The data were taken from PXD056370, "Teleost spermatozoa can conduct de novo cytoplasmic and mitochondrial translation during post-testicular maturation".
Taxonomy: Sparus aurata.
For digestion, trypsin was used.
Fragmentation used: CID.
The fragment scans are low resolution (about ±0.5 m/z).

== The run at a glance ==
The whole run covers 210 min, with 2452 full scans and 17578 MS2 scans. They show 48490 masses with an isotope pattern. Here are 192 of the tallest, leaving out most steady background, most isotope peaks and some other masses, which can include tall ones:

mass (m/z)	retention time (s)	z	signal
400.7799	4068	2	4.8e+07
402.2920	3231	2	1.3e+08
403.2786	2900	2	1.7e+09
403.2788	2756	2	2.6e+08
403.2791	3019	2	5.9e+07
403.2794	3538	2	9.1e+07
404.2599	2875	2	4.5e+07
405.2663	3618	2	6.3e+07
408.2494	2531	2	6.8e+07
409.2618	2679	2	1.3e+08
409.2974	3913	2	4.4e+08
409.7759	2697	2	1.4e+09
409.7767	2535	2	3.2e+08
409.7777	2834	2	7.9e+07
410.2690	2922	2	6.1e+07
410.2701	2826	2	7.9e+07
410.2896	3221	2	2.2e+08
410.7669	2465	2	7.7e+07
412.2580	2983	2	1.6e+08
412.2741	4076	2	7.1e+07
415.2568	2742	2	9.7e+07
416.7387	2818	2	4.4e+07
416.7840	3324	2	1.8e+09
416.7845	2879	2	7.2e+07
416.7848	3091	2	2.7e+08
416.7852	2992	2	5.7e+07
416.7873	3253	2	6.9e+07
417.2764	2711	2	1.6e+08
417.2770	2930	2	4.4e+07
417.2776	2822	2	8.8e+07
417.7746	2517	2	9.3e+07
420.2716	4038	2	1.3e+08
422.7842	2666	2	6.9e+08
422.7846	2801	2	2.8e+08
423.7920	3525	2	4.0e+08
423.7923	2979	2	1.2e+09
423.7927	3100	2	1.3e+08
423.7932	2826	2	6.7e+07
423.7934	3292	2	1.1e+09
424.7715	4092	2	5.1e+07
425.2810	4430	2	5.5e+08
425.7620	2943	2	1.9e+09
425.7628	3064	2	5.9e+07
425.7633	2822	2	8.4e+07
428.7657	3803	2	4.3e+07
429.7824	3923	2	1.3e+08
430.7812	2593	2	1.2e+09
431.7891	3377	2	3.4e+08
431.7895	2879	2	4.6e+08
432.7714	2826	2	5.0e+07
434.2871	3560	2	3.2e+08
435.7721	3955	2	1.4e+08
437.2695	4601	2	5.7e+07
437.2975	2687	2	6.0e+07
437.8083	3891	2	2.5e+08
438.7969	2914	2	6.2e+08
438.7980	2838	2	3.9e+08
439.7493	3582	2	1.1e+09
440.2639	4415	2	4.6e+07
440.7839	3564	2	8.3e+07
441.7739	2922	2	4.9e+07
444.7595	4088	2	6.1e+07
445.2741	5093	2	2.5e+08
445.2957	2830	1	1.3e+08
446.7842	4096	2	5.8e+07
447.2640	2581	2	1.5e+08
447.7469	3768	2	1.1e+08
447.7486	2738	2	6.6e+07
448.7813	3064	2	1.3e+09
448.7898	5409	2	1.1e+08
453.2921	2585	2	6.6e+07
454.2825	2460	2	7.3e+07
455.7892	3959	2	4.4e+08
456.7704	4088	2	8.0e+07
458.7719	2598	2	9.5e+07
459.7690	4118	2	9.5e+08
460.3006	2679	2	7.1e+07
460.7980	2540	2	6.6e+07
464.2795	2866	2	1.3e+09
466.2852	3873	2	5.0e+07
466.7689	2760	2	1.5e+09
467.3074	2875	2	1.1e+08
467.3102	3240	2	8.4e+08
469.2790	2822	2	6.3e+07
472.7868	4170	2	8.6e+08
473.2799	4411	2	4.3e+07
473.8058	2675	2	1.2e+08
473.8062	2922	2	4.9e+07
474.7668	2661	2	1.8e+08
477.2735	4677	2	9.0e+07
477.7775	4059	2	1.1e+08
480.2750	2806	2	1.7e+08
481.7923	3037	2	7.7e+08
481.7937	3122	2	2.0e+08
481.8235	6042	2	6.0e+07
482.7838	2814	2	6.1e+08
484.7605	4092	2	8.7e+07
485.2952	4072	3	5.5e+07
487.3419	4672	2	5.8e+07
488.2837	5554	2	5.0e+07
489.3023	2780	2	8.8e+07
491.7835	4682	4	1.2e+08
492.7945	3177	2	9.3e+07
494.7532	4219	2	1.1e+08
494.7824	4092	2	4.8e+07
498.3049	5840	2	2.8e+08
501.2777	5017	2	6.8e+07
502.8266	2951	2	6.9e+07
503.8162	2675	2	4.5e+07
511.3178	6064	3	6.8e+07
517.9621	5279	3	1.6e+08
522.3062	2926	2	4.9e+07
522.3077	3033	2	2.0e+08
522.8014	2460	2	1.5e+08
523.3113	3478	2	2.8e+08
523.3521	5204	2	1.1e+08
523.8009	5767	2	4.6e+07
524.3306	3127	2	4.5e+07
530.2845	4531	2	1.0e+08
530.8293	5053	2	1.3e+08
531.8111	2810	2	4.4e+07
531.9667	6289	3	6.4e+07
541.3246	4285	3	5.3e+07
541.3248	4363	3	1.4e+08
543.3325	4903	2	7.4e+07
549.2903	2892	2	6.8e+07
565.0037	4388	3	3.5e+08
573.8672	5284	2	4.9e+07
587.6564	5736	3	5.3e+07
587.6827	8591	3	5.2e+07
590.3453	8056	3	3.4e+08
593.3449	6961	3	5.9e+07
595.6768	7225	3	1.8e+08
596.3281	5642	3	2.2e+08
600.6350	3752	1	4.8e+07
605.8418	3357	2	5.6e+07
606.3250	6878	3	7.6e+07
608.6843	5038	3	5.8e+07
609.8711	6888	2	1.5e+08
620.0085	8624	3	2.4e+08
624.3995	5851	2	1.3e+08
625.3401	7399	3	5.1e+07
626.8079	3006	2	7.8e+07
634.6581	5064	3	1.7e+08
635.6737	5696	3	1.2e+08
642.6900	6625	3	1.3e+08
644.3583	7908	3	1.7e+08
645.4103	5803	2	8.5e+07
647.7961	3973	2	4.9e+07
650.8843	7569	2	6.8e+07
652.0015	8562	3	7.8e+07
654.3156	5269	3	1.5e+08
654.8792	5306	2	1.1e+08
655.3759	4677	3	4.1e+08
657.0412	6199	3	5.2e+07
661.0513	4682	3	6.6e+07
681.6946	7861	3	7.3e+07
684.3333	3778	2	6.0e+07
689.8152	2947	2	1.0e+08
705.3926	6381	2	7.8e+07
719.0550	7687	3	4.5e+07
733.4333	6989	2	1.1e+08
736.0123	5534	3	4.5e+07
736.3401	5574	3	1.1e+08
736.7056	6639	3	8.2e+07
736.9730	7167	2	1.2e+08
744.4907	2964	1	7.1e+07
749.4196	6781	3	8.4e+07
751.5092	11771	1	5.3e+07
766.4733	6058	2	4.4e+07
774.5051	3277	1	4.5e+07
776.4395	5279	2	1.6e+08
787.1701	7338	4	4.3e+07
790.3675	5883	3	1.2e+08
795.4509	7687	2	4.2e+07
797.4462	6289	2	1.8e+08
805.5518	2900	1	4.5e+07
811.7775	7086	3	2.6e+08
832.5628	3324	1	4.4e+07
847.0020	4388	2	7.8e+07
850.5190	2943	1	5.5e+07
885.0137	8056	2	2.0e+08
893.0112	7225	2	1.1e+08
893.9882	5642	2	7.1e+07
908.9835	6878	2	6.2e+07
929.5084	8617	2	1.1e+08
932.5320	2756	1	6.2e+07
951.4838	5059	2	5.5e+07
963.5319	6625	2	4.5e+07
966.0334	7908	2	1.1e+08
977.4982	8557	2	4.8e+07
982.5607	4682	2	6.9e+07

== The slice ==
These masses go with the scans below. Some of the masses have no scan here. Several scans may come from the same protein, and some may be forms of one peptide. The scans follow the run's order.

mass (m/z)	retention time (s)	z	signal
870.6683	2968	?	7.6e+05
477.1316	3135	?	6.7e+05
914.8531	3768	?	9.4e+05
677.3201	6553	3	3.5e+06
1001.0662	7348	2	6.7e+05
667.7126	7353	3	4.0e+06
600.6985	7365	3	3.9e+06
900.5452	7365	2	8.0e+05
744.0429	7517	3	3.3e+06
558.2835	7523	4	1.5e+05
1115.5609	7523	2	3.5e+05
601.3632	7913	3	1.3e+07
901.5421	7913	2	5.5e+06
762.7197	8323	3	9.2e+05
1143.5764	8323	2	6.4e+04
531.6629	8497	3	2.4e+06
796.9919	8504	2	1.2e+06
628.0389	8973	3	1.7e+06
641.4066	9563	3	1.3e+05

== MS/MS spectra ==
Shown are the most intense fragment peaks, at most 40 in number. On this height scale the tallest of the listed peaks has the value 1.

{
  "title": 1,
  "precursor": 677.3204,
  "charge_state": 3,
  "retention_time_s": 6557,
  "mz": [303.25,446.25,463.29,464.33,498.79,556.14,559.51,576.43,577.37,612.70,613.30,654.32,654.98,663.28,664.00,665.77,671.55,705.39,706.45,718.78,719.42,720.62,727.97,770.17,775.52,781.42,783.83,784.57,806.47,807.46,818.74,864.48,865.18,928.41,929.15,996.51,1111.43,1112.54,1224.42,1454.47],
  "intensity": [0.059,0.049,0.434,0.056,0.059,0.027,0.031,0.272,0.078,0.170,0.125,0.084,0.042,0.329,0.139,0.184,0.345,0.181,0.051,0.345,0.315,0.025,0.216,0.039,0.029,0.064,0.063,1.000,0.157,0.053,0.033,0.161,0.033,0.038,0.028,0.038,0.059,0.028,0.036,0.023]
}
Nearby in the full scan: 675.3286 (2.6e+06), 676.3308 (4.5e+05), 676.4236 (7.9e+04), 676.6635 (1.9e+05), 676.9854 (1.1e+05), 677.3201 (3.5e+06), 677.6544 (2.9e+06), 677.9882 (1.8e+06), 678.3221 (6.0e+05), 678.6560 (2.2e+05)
Ions assigned:
mz,ion
718.78,y5
654.32,y10^2+
727.97,y11^2+ +M[Oxidation]
784.57,y12^2+ +L
864.48,y13^2+ +C[Carbamidomethyl]
303.25,b2 +[Acetyl]-M[Oxidation]L
463.29,b3 +C[Carbamidomethyl]
576.43,b4 +L
996.51,b7 +M[Oxidation]C[Carbamidomethyl]L
498.79,b7^2+
775.52,y12-18^2+
705.39,b5-18
671.55,precursor-18^3+
464.33,b3 iso1
577.37,b4 iso1
706.45,b5-18 iso1
Possible sequences:
- [Acetyl]-M[Oxidation]LC[Carbamidomethyl]LM[Oxidation]C[Carbamidomethyl]LTTNSPTGK[TMT6plex]	0.60
- [TMT6plex]-MTNGFSGADLTEIC[Carbamidomethyl]QR as its M+1 isotope	0.10
- other	0.30
From: aromatase (LOC115567502, A0A671WSI5), if the peptide is right

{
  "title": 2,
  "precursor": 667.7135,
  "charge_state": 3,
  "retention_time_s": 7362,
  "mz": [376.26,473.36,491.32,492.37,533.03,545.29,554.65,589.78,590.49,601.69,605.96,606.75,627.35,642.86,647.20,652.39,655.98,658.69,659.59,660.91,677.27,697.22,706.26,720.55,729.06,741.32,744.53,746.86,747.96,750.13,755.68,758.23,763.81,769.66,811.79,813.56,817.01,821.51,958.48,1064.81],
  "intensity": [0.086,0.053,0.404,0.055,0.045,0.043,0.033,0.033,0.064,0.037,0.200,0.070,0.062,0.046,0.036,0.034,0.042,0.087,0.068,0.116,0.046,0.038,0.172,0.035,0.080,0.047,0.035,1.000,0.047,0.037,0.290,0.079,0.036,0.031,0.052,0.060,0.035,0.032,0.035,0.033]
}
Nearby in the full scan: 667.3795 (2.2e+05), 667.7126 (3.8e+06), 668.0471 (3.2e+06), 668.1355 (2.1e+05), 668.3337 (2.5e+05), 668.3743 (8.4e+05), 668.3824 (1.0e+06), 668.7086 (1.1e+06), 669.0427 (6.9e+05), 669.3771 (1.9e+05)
Ions assigned:
mz,ion
376.26,y1 +K[TMT6plex]
491.32,y2 +D
590.49,y3 +V
677.27,y4 +S
755.68,y12^2+
720.55,b4
533.03,b8^2+
813.56,b13^2+
473.36,y2-18
706.26,y11^2+ or b11^2+
Possible sequences:
- [TMT6plex]-YVVESTGVFLSVDK[TMT6plex]	0.99
From: Glyceraldehyde-3-phosphate dehydrogenase (GAPDHS, A0A671WFH9)

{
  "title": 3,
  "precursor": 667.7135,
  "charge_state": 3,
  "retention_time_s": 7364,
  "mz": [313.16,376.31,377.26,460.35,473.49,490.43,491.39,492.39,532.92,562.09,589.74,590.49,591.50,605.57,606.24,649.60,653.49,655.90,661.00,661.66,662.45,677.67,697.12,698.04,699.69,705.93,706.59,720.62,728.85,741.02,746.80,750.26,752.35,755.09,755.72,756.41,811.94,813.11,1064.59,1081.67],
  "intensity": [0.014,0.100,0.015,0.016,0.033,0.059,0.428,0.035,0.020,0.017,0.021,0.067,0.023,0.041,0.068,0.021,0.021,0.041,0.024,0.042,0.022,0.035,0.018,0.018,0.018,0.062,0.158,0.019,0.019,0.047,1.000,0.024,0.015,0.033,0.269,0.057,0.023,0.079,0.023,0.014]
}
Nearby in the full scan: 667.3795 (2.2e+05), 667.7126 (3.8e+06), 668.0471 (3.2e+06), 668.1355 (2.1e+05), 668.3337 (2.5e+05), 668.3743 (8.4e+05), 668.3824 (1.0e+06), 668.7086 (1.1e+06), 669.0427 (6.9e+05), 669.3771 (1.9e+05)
The same precursor as scan 2 and at about the same time. Shared peaks include that scan's b8^2+, y1, y2, y3 and y12^2+.
Ions assigned:
mz,ion
376.31,y1 +K[TMT6plex]
491.39,y2 +D
590.49,y3 +V
705.93,y11^2+
755.72,y12^2+ +V
492.39,b2 +[TMT6plex]-YV
1064.59,b8
532.92,b8^2+
706.59,b11^2+ +FLS
746.80,b12-18^2+ or y12-18^2+
377.26,y1 iso1
Possible sequences:
- [TMT6plex]-YVVESTGVFLSVDK[TMT6plex]	0.99
From: Glyceraldehyde-3-phosphate dehydrogenase (GAPDHS, A0A671WFH9)

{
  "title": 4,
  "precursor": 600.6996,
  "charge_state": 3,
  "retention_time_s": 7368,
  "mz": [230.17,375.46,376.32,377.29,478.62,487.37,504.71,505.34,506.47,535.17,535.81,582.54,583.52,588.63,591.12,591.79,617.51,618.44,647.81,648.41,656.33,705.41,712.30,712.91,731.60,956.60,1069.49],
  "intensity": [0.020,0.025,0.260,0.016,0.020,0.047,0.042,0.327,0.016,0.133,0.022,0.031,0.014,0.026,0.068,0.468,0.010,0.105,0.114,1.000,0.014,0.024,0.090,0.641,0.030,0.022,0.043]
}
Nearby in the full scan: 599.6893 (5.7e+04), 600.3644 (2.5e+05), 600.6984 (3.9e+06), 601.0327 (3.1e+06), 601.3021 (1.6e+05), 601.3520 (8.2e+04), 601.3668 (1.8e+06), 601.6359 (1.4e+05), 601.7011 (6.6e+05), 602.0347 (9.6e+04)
Ions assigned:
mz,ion
376.32,y1 +K[TMT6plex]
505.34,y2 +E
618.44,y3 +L
731.60,y4 +I
956.60,b7
1069.49,b8 +I
535.17,b8^2+
591.79,b9^2+ +I
648.41,b10^2+ +L
712.91,b11^2+ +E
487.37,y2-18
377.29,y1 iso1
506.47,y2 iso1
Possible sequences:
- [TMT6plex]-LADQEAVIILEK[TMT6plex]	0.90
From: m7GpppX diphosphatase (DCPS, A0A671Y491)

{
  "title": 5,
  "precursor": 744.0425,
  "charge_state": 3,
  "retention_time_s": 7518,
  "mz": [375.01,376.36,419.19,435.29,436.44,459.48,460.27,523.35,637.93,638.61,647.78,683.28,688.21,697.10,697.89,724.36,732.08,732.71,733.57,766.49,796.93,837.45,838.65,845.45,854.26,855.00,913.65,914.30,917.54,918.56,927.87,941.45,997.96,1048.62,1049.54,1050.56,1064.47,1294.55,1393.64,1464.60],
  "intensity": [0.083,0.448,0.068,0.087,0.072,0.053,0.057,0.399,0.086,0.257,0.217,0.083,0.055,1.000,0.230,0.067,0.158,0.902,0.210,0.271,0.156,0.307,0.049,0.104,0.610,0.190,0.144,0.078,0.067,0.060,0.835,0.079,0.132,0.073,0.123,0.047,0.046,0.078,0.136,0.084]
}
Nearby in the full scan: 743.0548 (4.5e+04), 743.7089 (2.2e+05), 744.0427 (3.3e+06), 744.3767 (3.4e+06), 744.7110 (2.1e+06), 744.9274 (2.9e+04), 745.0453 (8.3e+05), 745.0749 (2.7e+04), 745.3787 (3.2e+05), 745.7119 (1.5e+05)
Ions assigned:
mz,ion
376.36,y1 +K[TMT6plex]
523.35,y2 +F
766.49,y4 +QD
837.45,y5 +A
419.19,y5^2+
460.27,b2 +[TMT6plex]-MV
917.54,b6
1064.47,b7 +F
1294.55,b9 +DD
647.78,b9^2+
1393.64,b10 +V
697.10,b10^2+
1464.60,b11 +A
732.71,b11^2+
796.93,b12^2+ +Q
854.26,b13^2+ +D
927.87,b14^2+ +F
688.21,b10-18^2+
845.45,b13-18^2+
638.61,y3 or b9-18^2+
Possible sequences:
- [TMT6plex]-MVNQNTFDDVAQDFK[TMT6plex]	0.99
From: Dynein axonemal intermediate chain 1 (DNAI1, A0A671TXQ2)

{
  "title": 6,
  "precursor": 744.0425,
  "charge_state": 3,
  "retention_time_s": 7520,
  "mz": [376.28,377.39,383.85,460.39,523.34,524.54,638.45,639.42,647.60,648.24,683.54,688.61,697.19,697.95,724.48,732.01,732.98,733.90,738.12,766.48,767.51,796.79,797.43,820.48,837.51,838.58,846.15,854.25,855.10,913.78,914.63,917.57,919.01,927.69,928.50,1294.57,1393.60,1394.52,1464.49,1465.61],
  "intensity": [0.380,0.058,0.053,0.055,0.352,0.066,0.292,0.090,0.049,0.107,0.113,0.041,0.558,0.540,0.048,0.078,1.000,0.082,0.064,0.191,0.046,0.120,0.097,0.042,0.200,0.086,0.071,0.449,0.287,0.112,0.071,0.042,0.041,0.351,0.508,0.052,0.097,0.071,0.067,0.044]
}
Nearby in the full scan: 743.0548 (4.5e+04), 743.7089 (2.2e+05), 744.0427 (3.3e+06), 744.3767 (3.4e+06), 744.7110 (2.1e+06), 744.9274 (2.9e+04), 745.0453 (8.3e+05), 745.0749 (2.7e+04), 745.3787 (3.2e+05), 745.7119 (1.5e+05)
The same precursor as scan 5 and at about the same time. The peaks in common include scan 5's b11^2+, b12^2+, b13^2+, b14^2+, y1, y2, y4 and y5.
Ions assigned:
mz,ion
376.28,y1 +K[TMT6plex]
523.34,y2 +F
638.45,y3 +D
766.48,y4 +Q
383.85,y4^2+
837.51,y5 +A
460.39,b2 +[TMT6plex]-MV
917.57,b6
1294.57,b9 +FDD
1393.60,b10 +V
697.19,b10^2+
732.98,b11^2+ +A
796.79,b12^2+ +Q
854.25,b13^2+ +D
927.69,b14^2+ +F
919.01,b14-18^2+
648.24,b9^2+ or y9-18^2+
738.12,precursor-18^3+
377.39,y1 iso1
524.54,y2 iso1
639.42,y3 iso1
767.51,y4 iso1
838.58,y5 iso1
1394.52,b10 iso1
Possible sequences:
- [TMT6plex]-MVNQNTFDDVAQDFK[TMT6plex]	0.99
From: Dynein axonemal intermediate chain 1 (DNAI1, A0A671TXQ2)

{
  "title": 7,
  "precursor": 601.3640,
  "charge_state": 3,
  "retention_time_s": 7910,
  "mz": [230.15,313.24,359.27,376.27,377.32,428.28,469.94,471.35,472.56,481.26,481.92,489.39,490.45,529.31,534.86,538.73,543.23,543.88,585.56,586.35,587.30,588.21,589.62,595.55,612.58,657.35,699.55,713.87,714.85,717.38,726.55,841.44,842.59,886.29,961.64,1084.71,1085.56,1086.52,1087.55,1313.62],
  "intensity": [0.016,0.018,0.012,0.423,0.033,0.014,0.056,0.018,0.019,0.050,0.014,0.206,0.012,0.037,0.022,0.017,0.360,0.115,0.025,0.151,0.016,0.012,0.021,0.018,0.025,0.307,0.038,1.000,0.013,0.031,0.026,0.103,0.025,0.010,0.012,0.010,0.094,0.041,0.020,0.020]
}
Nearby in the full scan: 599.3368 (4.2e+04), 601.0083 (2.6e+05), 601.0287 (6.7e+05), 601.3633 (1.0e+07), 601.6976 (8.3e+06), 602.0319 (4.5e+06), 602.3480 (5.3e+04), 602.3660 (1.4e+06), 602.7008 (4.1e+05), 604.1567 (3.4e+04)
Ions assigned:
mz,ion
376.27,y1 +K[TMT6plex]
489.39,y2 +L
717.38,y4 +ID
961.64,y6 +PF
612.58,b4
726.55,b5 +N
841.44,b6 +D
469.94,b7^2+ +P
1085.56,b8 +F
543.23,b8^2+
657.35,b10^2+ +ID
713.87,b11^2+ +L
586.35,y3-18
699.55,y4-18
377.32,y1 iso1
490.45,y2 iso1
587.30,y3-18 iso1
842.59,b6 iso1
1086.52,b8 iso1
Possible sequences:
- [TMT6plex]-VVAINDPFIDLK[TMT6plex]	0.99
From: Glyceraldehyde-3-phosphate dehydrogenase (GAPDHS, A0A671WFH9)

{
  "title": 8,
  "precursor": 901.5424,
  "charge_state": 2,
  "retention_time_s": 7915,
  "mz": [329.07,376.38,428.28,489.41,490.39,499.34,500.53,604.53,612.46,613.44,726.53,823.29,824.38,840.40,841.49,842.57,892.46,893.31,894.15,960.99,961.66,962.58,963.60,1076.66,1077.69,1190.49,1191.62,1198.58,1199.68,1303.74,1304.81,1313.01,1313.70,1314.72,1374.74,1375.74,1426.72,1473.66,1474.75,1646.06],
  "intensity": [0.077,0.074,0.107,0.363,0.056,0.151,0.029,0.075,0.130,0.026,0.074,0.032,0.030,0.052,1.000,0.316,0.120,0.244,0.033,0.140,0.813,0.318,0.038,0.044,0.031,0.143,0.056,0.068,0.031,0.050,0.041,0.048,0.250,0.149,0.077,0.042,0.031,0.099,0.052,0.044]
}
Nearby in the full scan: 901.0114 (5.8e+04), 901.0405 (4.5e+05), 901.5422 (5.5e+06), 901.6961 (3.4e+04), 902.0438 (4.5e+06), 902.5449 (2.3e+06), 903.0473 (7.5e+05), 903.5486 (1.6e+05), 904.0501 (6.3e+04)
The same neutral mass as scan 7, at another charge and at about the same time. Recurring here: that scan's b4, b5, b6, y1, y2 and y6.
Ions assigned:
mz,ion
376.38,y1 +K[TMT6plex]
489.41,y2 +L
604.53,y3 +D
961.66,y6 +PFI
1076.66,y7 +D
1190.49,y8 +N
1303.74,y9 +I
1374.74,y10 +A
1473.66,y11 +V
329.07,b1 +[TMT6plex]-V
428.28,b2 +V
499.34,b3 +A
612.46,b4 +I
726.53,b5 +N
841.49,b6 +D
1198.58,b9 +PFI
1313.70,b10 +D
1426.72,b11 +L
823.29,b6-18
892.46,precursor-18^2+
490.39,y2 iso1
500.53,b3 iso1
613.44,b4 iso1
842.57,b6 iso1
962.58,y6 iso1
1077.69,y7 iso1
1191.62,y8 iso1
1199.68,b9 iso1
1304.81,y9 iso1
1314.72,b10 iso1
1375.74,y10 iso1
1474.75,y11 iso1
Possible sequences:
- [TMT6plex]-VVAINDPFIDLK[TMT6plex]	0.99
From: Glyceraldehyde-3-phosphate dehydrogenase (GAPDHS, A0A671WFH9)

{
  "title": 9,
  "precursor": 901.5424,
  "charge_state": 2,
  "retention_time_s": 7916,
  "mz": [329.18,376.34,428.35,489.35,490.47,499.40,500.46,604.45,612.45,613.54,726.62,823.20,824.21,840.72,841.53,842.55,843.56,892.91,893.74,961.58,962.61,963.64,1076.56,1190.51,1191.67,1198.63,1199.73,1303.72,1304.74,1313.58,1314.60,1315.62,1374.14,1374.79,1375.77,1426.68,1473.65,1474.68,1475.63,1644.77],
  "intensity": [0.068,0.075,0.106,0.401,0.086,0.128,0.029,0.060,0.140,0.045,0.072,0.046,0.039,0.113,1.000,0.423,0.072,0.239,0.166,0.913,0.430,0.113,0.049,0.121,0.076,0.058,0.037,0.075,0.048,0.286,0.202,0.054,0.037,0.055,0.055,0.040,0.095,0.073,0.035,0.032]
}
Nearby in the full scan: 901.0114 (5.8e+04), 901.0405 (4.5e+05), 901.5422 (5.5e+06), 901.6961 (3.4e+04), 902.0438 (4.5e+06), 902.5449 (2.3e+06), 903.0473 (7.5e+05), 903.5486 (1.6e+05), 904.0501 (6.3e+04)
Same precursor as scan 8 and at about the same time. The peaks in common include that scan's y2, y3, y6, y7, y8, y9, y10 and y11.
Ions assigned:
mz,ion
376.34,y1 +K[TMT6plex]
489.35,y2 +L
604.45,y3 +D
961.58,y6 +PFI
1076.56,y7 +D
1190.51,y8 +N
1303.72,y9 +I
1374.79,y10 +A
1473.65,y11 +V
329.18,b1 +[TMT6plex]-V
428.35,b2 +V
499.40,b3 +A
612.45,b4 +I
726.62,b5 +N
841.53,b6 +D
1198.63,b9 +PFI
1313.58,b10 +D
1426.68,b11 +L
490.47,y2 iso1
500.46,b3 iso1
613.54,b4 iso1
842.55,b6 iso1
962.61,y6 iso1
1191.67,y8 iso1
1199.73,b9 iso1
1304.74,y9 iso1
1314.60,b10 iso1
1375.77,y10 iso1
1474.68,y11 iso1
Possible sequences:
- [TMT6plex]-VVAINDPFIDLK[TMT6plex]	0.99
From: Glyceraldehyde-3-phosphate dehydrogenase (GAPDHS, A0A671WFH9)

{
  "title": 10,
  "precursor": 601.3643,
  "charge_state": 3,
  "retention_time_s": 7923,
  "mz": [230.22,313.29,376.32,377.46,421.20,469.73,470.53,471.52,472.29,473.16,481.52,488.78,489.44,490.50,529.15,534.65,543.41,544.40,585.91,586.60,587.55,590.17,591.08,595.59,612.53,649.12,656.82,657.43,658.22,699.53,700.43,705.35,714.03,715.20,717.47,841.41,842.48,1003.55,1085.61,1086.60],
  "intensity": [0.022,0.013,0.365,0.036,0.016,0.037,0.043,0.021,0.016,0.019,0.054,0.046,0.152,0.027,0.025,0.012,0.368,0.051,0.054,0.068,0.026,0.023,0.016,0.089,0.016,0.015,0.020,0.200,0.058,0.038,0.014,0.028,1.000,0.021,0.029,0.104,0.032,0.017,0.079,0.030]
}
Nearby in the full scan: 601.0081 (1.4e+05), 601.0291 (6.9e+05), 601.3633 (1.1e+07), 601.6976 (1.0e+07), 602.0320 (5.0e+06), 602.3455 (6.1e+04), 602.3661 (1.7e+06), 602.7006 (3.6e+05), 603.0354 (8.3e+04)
Same neutral mass as scan 8, at another charge and at about the same time. The peaks in common include that scan's b6, y1 and y2.
Ions assigned:
mz,ion
376.32,y1 +K[TMT6plex]
489.44,y2 +L
717.47,y4 +ID
841.41,b6
469.73,b7^2+ +P
1085.61,b8 +F
543.41,b8^2+
657.43,b10^2+ +ID
714.03,b11^2+ +L
699.53,y4-18
595.59,precursor-18^3+
377.46,y1 iso1
490.50,y2 iso1
700.43,y4-18 iso1
842.48,b6 iso1
1086.60,b8 iso1
Possible sequences:
- [TMT6plex]-VVAINDPFIDLK[TMT6plex]	0.90
From: Glyceraldehyde-3-phosphate dehydrogenase (GAPDHS, A0A671WFH9)

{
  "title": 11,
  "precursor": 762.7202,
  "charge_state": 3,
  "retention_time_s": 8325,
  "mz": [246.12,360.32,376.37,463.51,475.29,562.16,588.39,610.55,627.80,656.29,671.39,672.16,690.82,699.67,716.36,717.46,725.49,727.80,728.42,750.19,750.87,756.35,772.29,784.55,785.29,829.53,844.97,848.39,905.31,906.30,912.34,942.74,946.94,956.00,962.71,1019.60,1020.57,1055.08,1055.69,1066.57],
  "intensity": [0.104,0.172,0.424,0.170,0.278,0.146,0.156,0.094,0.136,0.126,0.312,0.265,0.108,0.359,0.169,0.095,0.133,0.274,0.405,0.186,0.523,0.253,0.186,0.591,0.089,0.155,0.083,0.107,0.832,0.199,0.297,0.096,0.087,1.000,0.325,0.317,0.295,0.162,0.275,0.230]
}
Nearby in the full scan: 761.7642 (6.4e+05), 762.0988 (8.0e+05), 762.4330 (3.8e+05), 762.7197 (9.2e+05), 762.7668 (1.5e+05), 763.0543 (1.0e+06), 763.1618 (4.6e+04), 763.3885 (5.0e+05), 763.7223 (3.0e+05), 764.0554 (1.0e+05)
Ions assigned:
mz,ion
376.37,y1 +K[TMT6plex]
463.51,y2 +S
610.55,y3 +F
725.49,y4 +D
1066.57,b7
627.80,b9^2+ +GM
656.29,b10^2+ +G
699.67,b11^2+ +S
956.00,b15^2+
Possible sequences:
- [TMT6plex]-YQDLFAVGMGSYDFSK[TMT6plex]	0.90
From: Dynein axonemal intermediate chain 1 (DNAI1, A0A671TXQ2)

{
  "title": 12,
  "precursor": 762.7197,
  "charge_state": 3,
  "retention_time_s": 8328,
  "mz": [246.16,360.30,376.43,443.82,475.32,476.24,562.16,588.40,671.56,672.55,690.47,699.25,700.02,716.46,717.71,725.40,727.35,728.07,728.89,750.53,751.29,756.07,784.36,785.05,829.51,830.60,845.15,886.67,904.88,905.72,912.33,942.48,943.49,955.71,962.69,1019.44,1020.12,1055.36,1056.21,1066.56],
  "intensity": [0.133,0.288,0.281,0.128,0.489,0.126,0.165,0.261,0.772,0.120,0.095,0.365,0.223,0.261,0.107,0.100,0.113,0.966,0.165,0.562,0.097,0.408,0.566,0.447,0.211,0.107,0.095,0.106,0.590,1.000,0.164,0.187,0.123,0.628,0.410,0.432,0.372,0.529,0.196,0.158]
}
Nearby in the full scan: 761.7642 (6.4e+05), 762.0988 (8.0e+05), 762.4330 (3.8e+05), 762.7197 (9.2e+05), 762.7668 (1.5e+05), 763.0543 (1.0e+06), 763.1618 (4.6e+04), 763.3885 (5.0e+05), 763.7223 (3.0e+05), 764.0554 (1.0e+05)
Same precursor as scan 11 and at about the same time. Shared peaks include that scan's b7, b15^2+, y1 and y4.
Ions assigned:
mz,ion
376.43,y1 +K[TMT6plex]
725.40,y4 +DFS
1066.56,b7
562.16,b8^2+ +G
912.33,b14^2+
955.71,b15^2+ +S
Possible sequences:
- [TMT6plex]-YQDLFAVGMGSYDFSK[TMT6plex]	0.60
- other	0.40
From: Dynein axonemal intermediate chain 1 (DNAI1, A0A671TXQ2), if the peptide is right

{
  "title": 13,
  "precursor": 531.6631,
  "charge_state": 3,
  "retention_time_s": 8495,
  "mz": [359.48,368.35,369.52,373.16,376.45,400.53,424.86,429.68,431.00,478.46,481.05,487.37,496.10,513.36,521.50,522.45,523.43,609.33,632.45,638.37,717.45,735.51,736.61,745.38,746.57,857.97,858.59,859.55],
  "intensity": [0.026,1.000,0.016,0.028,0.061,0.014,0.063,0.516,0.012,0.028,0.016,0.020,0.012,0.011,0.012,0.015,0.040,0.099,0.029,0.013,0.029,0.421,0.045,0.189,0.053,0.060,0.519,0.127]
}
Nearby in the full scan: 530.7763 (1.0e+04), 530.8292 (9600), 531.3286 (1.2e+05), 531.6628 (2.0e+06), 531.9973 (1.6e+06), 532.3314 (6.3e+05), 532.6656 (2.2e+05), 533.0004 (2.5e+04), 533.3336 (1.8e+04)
Ions assigned:
mz,ion
376.45,y1 +K[TMT6plex]
523.43,y2 +F
735.51,y4 +PD
424.86,y5^2+ +L
632.45,b4
745.38,b5 +L
858.59,b6 +L
429.68,b6^2+
478.46,b7^2+ +P
609.33,b9^2+ +DF
717.45,y4-18
368.35,b2-18 or y4^2+
736.61,y4 iso1
746.57,b5 iso1
859.55,b6 iso1
Possible sequences:
- [TMT6plex]-VGFVLLPDFK[TMT6plex]	0.99
From: m7GpppX diphosphatase (DCPS, A0A671Y491)

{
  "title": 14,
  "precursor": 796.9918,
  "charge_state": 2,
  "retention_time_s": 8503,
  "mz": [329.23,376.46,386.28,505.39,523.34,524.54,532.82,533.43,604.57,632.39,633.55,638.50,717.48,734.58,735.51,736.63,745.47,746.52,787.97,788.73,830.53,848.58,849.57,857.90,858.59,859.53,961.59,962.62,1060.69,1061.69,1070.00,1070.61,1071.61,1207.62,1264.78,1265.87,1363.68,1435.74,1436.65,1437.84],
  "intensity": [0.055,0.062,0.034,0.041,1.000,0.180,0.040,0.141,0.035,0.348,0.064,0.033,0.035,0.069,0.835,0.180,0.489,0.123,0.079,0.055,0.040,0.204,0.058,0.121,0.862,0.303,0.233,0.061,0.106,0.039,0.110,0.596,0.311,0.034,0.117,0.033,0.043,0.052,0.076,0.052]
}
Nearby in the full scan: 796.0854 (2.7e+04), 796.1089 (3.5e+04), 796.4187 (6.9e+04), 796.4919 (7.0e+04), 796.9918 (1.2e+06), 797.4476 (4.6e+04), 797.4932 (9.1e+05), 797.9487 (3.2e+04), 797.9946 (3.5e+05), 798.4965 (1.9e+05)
The same neutral mass as scan 13, at another charge and at about the same time. Recurring here: that scan's b4, b5, b6, y1, y2 and y4.
Ions assigned:
mz,ion
376.46,y1 +K[TMT6plex]
523.34,y2 +F
638.50,y3 +D
735.51,y4 +P
848.58,y5 +L
961.59,y6 +L
1060.69,y7 +V
1207.62,y8 +F
1264.78,y9 +G
329.23,b1 +[TMT6plex]-V
386.28,b2 +G
533.43,b3 +F
632.39,b4 +V
745.47,b5 +L
858.59,b6 +L
1070.61,b8 +PD
830.53,y5-18
787.97,precursor-18^2+
633.55,b4 iso1
736.63,y4 iso1
746.52,b5 iso1
849.57,y5 iso1
859.53,b6 iso1
962.62,y6 iso1
1061.69,y7 iso1
1071.61,b8 iso1
1265.87,y9 iso1
Possible sequences:
- [TMT6plex]-VGFVLLPDFK[TMT6plex]	0.99
From: m7GpppX diphosphatase (DCPS, A0A671Y491)

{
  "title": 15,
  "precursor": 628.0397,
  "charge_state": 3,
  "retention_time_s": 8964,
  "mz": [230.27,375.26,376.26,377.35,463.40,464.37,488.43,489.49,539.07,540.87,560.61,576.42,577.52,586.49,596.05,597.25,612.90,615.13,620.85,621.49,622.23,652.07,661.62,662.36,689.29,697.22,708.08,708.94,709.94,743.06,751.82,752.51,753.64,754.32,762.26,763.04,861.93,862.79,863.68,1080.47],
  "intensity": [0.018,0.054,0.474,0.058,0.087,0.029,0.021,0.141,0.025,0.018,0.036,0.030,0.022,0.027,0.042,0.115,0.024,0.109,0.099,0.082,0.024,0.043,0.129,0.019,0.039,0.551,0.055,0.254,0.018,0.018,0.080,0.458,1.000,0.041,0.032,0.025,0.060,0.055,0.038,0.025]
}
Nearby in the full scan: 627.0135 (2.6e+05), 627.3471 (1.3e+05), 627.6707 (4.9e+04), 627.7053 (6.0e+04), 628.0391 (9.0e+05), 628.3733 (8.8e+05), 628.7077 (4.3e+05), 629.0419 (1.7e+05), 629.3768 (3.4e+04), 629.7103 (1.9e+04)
Ions assigned:
mz,ion
376.26,y1 +K[TMT6plex]
489.49,y2 +I
560.61,y3 +A
597.25,y9^2+
697.22,y11^2+ +LS
753.64,y12^2+ +L
622.23,precursor-18^3+
Possible sequences:
- [TMT6plex]-M[Oxidation]LLSGYAVELAIK[TMT6plex]	0.35
- other	0.65
From: UDP-glucose ceramide glucosyltransferase-like 1 (UGGT2, A0A671W0D9), if the peptide is right

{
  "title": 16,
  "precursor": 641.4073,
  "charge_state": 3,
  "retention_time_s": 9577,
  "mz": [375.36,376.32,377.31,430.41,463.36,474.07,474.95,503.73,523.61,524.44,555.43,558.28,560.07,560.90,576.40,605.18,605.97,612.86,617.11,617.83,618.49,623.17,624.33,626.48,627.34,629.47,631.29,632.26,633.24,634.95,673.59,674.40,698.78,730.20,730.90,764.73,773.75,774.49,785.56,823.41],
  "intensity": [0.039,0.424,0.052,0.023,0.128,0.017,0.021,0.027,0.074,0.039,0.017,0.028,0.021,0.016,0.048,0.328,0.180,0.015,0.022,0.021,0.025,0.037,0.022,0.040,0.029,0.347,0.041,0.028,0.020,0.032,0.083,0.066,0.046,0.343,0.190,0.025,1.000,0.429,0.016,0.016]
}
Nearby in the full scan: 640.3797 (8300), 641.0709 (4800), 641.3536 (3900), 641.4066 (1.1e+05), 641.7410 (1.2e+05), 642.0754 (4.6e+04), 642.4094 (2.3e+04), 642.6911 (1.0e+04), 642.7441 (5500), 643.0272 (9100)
Ions assigned:
mz,ion
376.32,y1 +K[TMT6plex]
463.36,y2 +S
576.40,y3 +L
730.20,b12^2+
773.75,b13^2+ +S
377.31,y1 iso1
Possible sequences:
- [TMT6plex]-LPLPENLLGGLLSK[TMT6plex]	0.60
- other	0.40
From: EF-hand domain-containing family member C2 (EFHC2, A0A671TRE6), if the peptide is right

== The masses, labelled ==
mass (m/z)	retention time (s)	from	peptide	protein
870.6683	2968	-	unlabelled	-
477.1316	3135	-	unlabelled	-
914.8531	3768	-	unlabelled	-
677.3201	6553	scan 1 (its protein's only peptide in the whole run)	[Acetyl]-M[Oxidation]LC[Carbamidomethyl]LM[Oxidation]C[Carbamidomethyl]LTTNSPTGK[TMT6plex] (uncertain)	aromatase (A0A671WSI5), if the peptide is right (rests on one peptide)
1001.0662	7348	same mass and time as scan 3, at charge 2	[TMT6plex]-YVVESTGVFLSVDK[TMT6plex]	GAPDHS
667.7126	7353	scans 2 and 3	[TMT6plex]-YVVESTGVFLSVDK[TMT6plex]	GAPDHS
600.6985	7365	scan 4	[TMT6plex]-LADQEAVIILEK[TMT6plex]	DCPS
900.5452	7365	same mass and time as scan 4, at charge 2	[TMT6plex]-LADQEAVIILEK[TMT6plex]	DCPS
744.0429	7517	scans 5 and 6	[TMT6plex]-MVNQNTFDDVAQDFK[TMT6plex]	DNAI1
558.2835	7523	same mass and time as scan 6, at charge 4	[TMT6plex]-MVNQNTFDDVAQDFK[TMT6plex]	DNAI1
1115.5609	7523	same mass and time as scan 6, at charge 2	[TMT6plex]-MVNQNTFDDVAQDFK[TMT6plex]	DNAI1
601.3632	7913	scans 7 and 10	[TMT6plex]-VVAINDPFIDLK[TMT6plex]	GAPDHS
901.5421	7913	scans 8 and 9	[TMT6plex]-VVAINDPFIDLK[TMT6plex]	GAPDHS
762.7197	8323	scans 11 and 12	[TMT6plex]-YQDLFAVGMGSYDFSK[TMT6plex]	DNAI1
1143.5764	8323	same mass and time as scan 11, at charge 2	[TMT6plex]-YQDLFAVGMGSYDFSK[TMT6plex]	DNAI1
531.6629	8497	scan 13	[TMT6plex]-VGFVLLPDFK[TMT6plex]	DCPS
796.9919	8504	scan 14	[TMT6plex]-VGFVLLPDFK[TMT6plex]	DCPS
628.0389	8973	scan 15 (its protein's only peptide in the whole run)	[TMT6plex]-M[Oxidation]LLSGYAVELAIK[TMT6plex] (only a guess)	UGGT2, if the peptide is right (rests on one peptide)
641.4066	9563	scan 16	[TMT6plex]-LPLPENLLGGLLSK[TMT6plex] (uncertain)	EFHC2, if the peptide is right

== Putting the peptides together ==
- Scans 2, 3, 7, 8, 9 and 10: 2 peptides of Glyceraldehyde-3-phosphate dehydrogenase (GAPDHS, A0A671WFH9). These scans cover residues 29-40 and 93-106 of its 335 residues.
- Scans 4, 13 and 14: 2 peptides of m7GpppX diphosphatase (DCPS, A0A671Y491). These scans cover residues 70-81 and 192-201 of its 331 residues.
- Scans 5, 6 and 11: 2 peptides of Dynein axonemal intermediate chain 1 (DNAI1, A0A671TXQ2). These scans cover residues 290-304 and 345-360 of its 702 residues. Scan 12 may belong here too.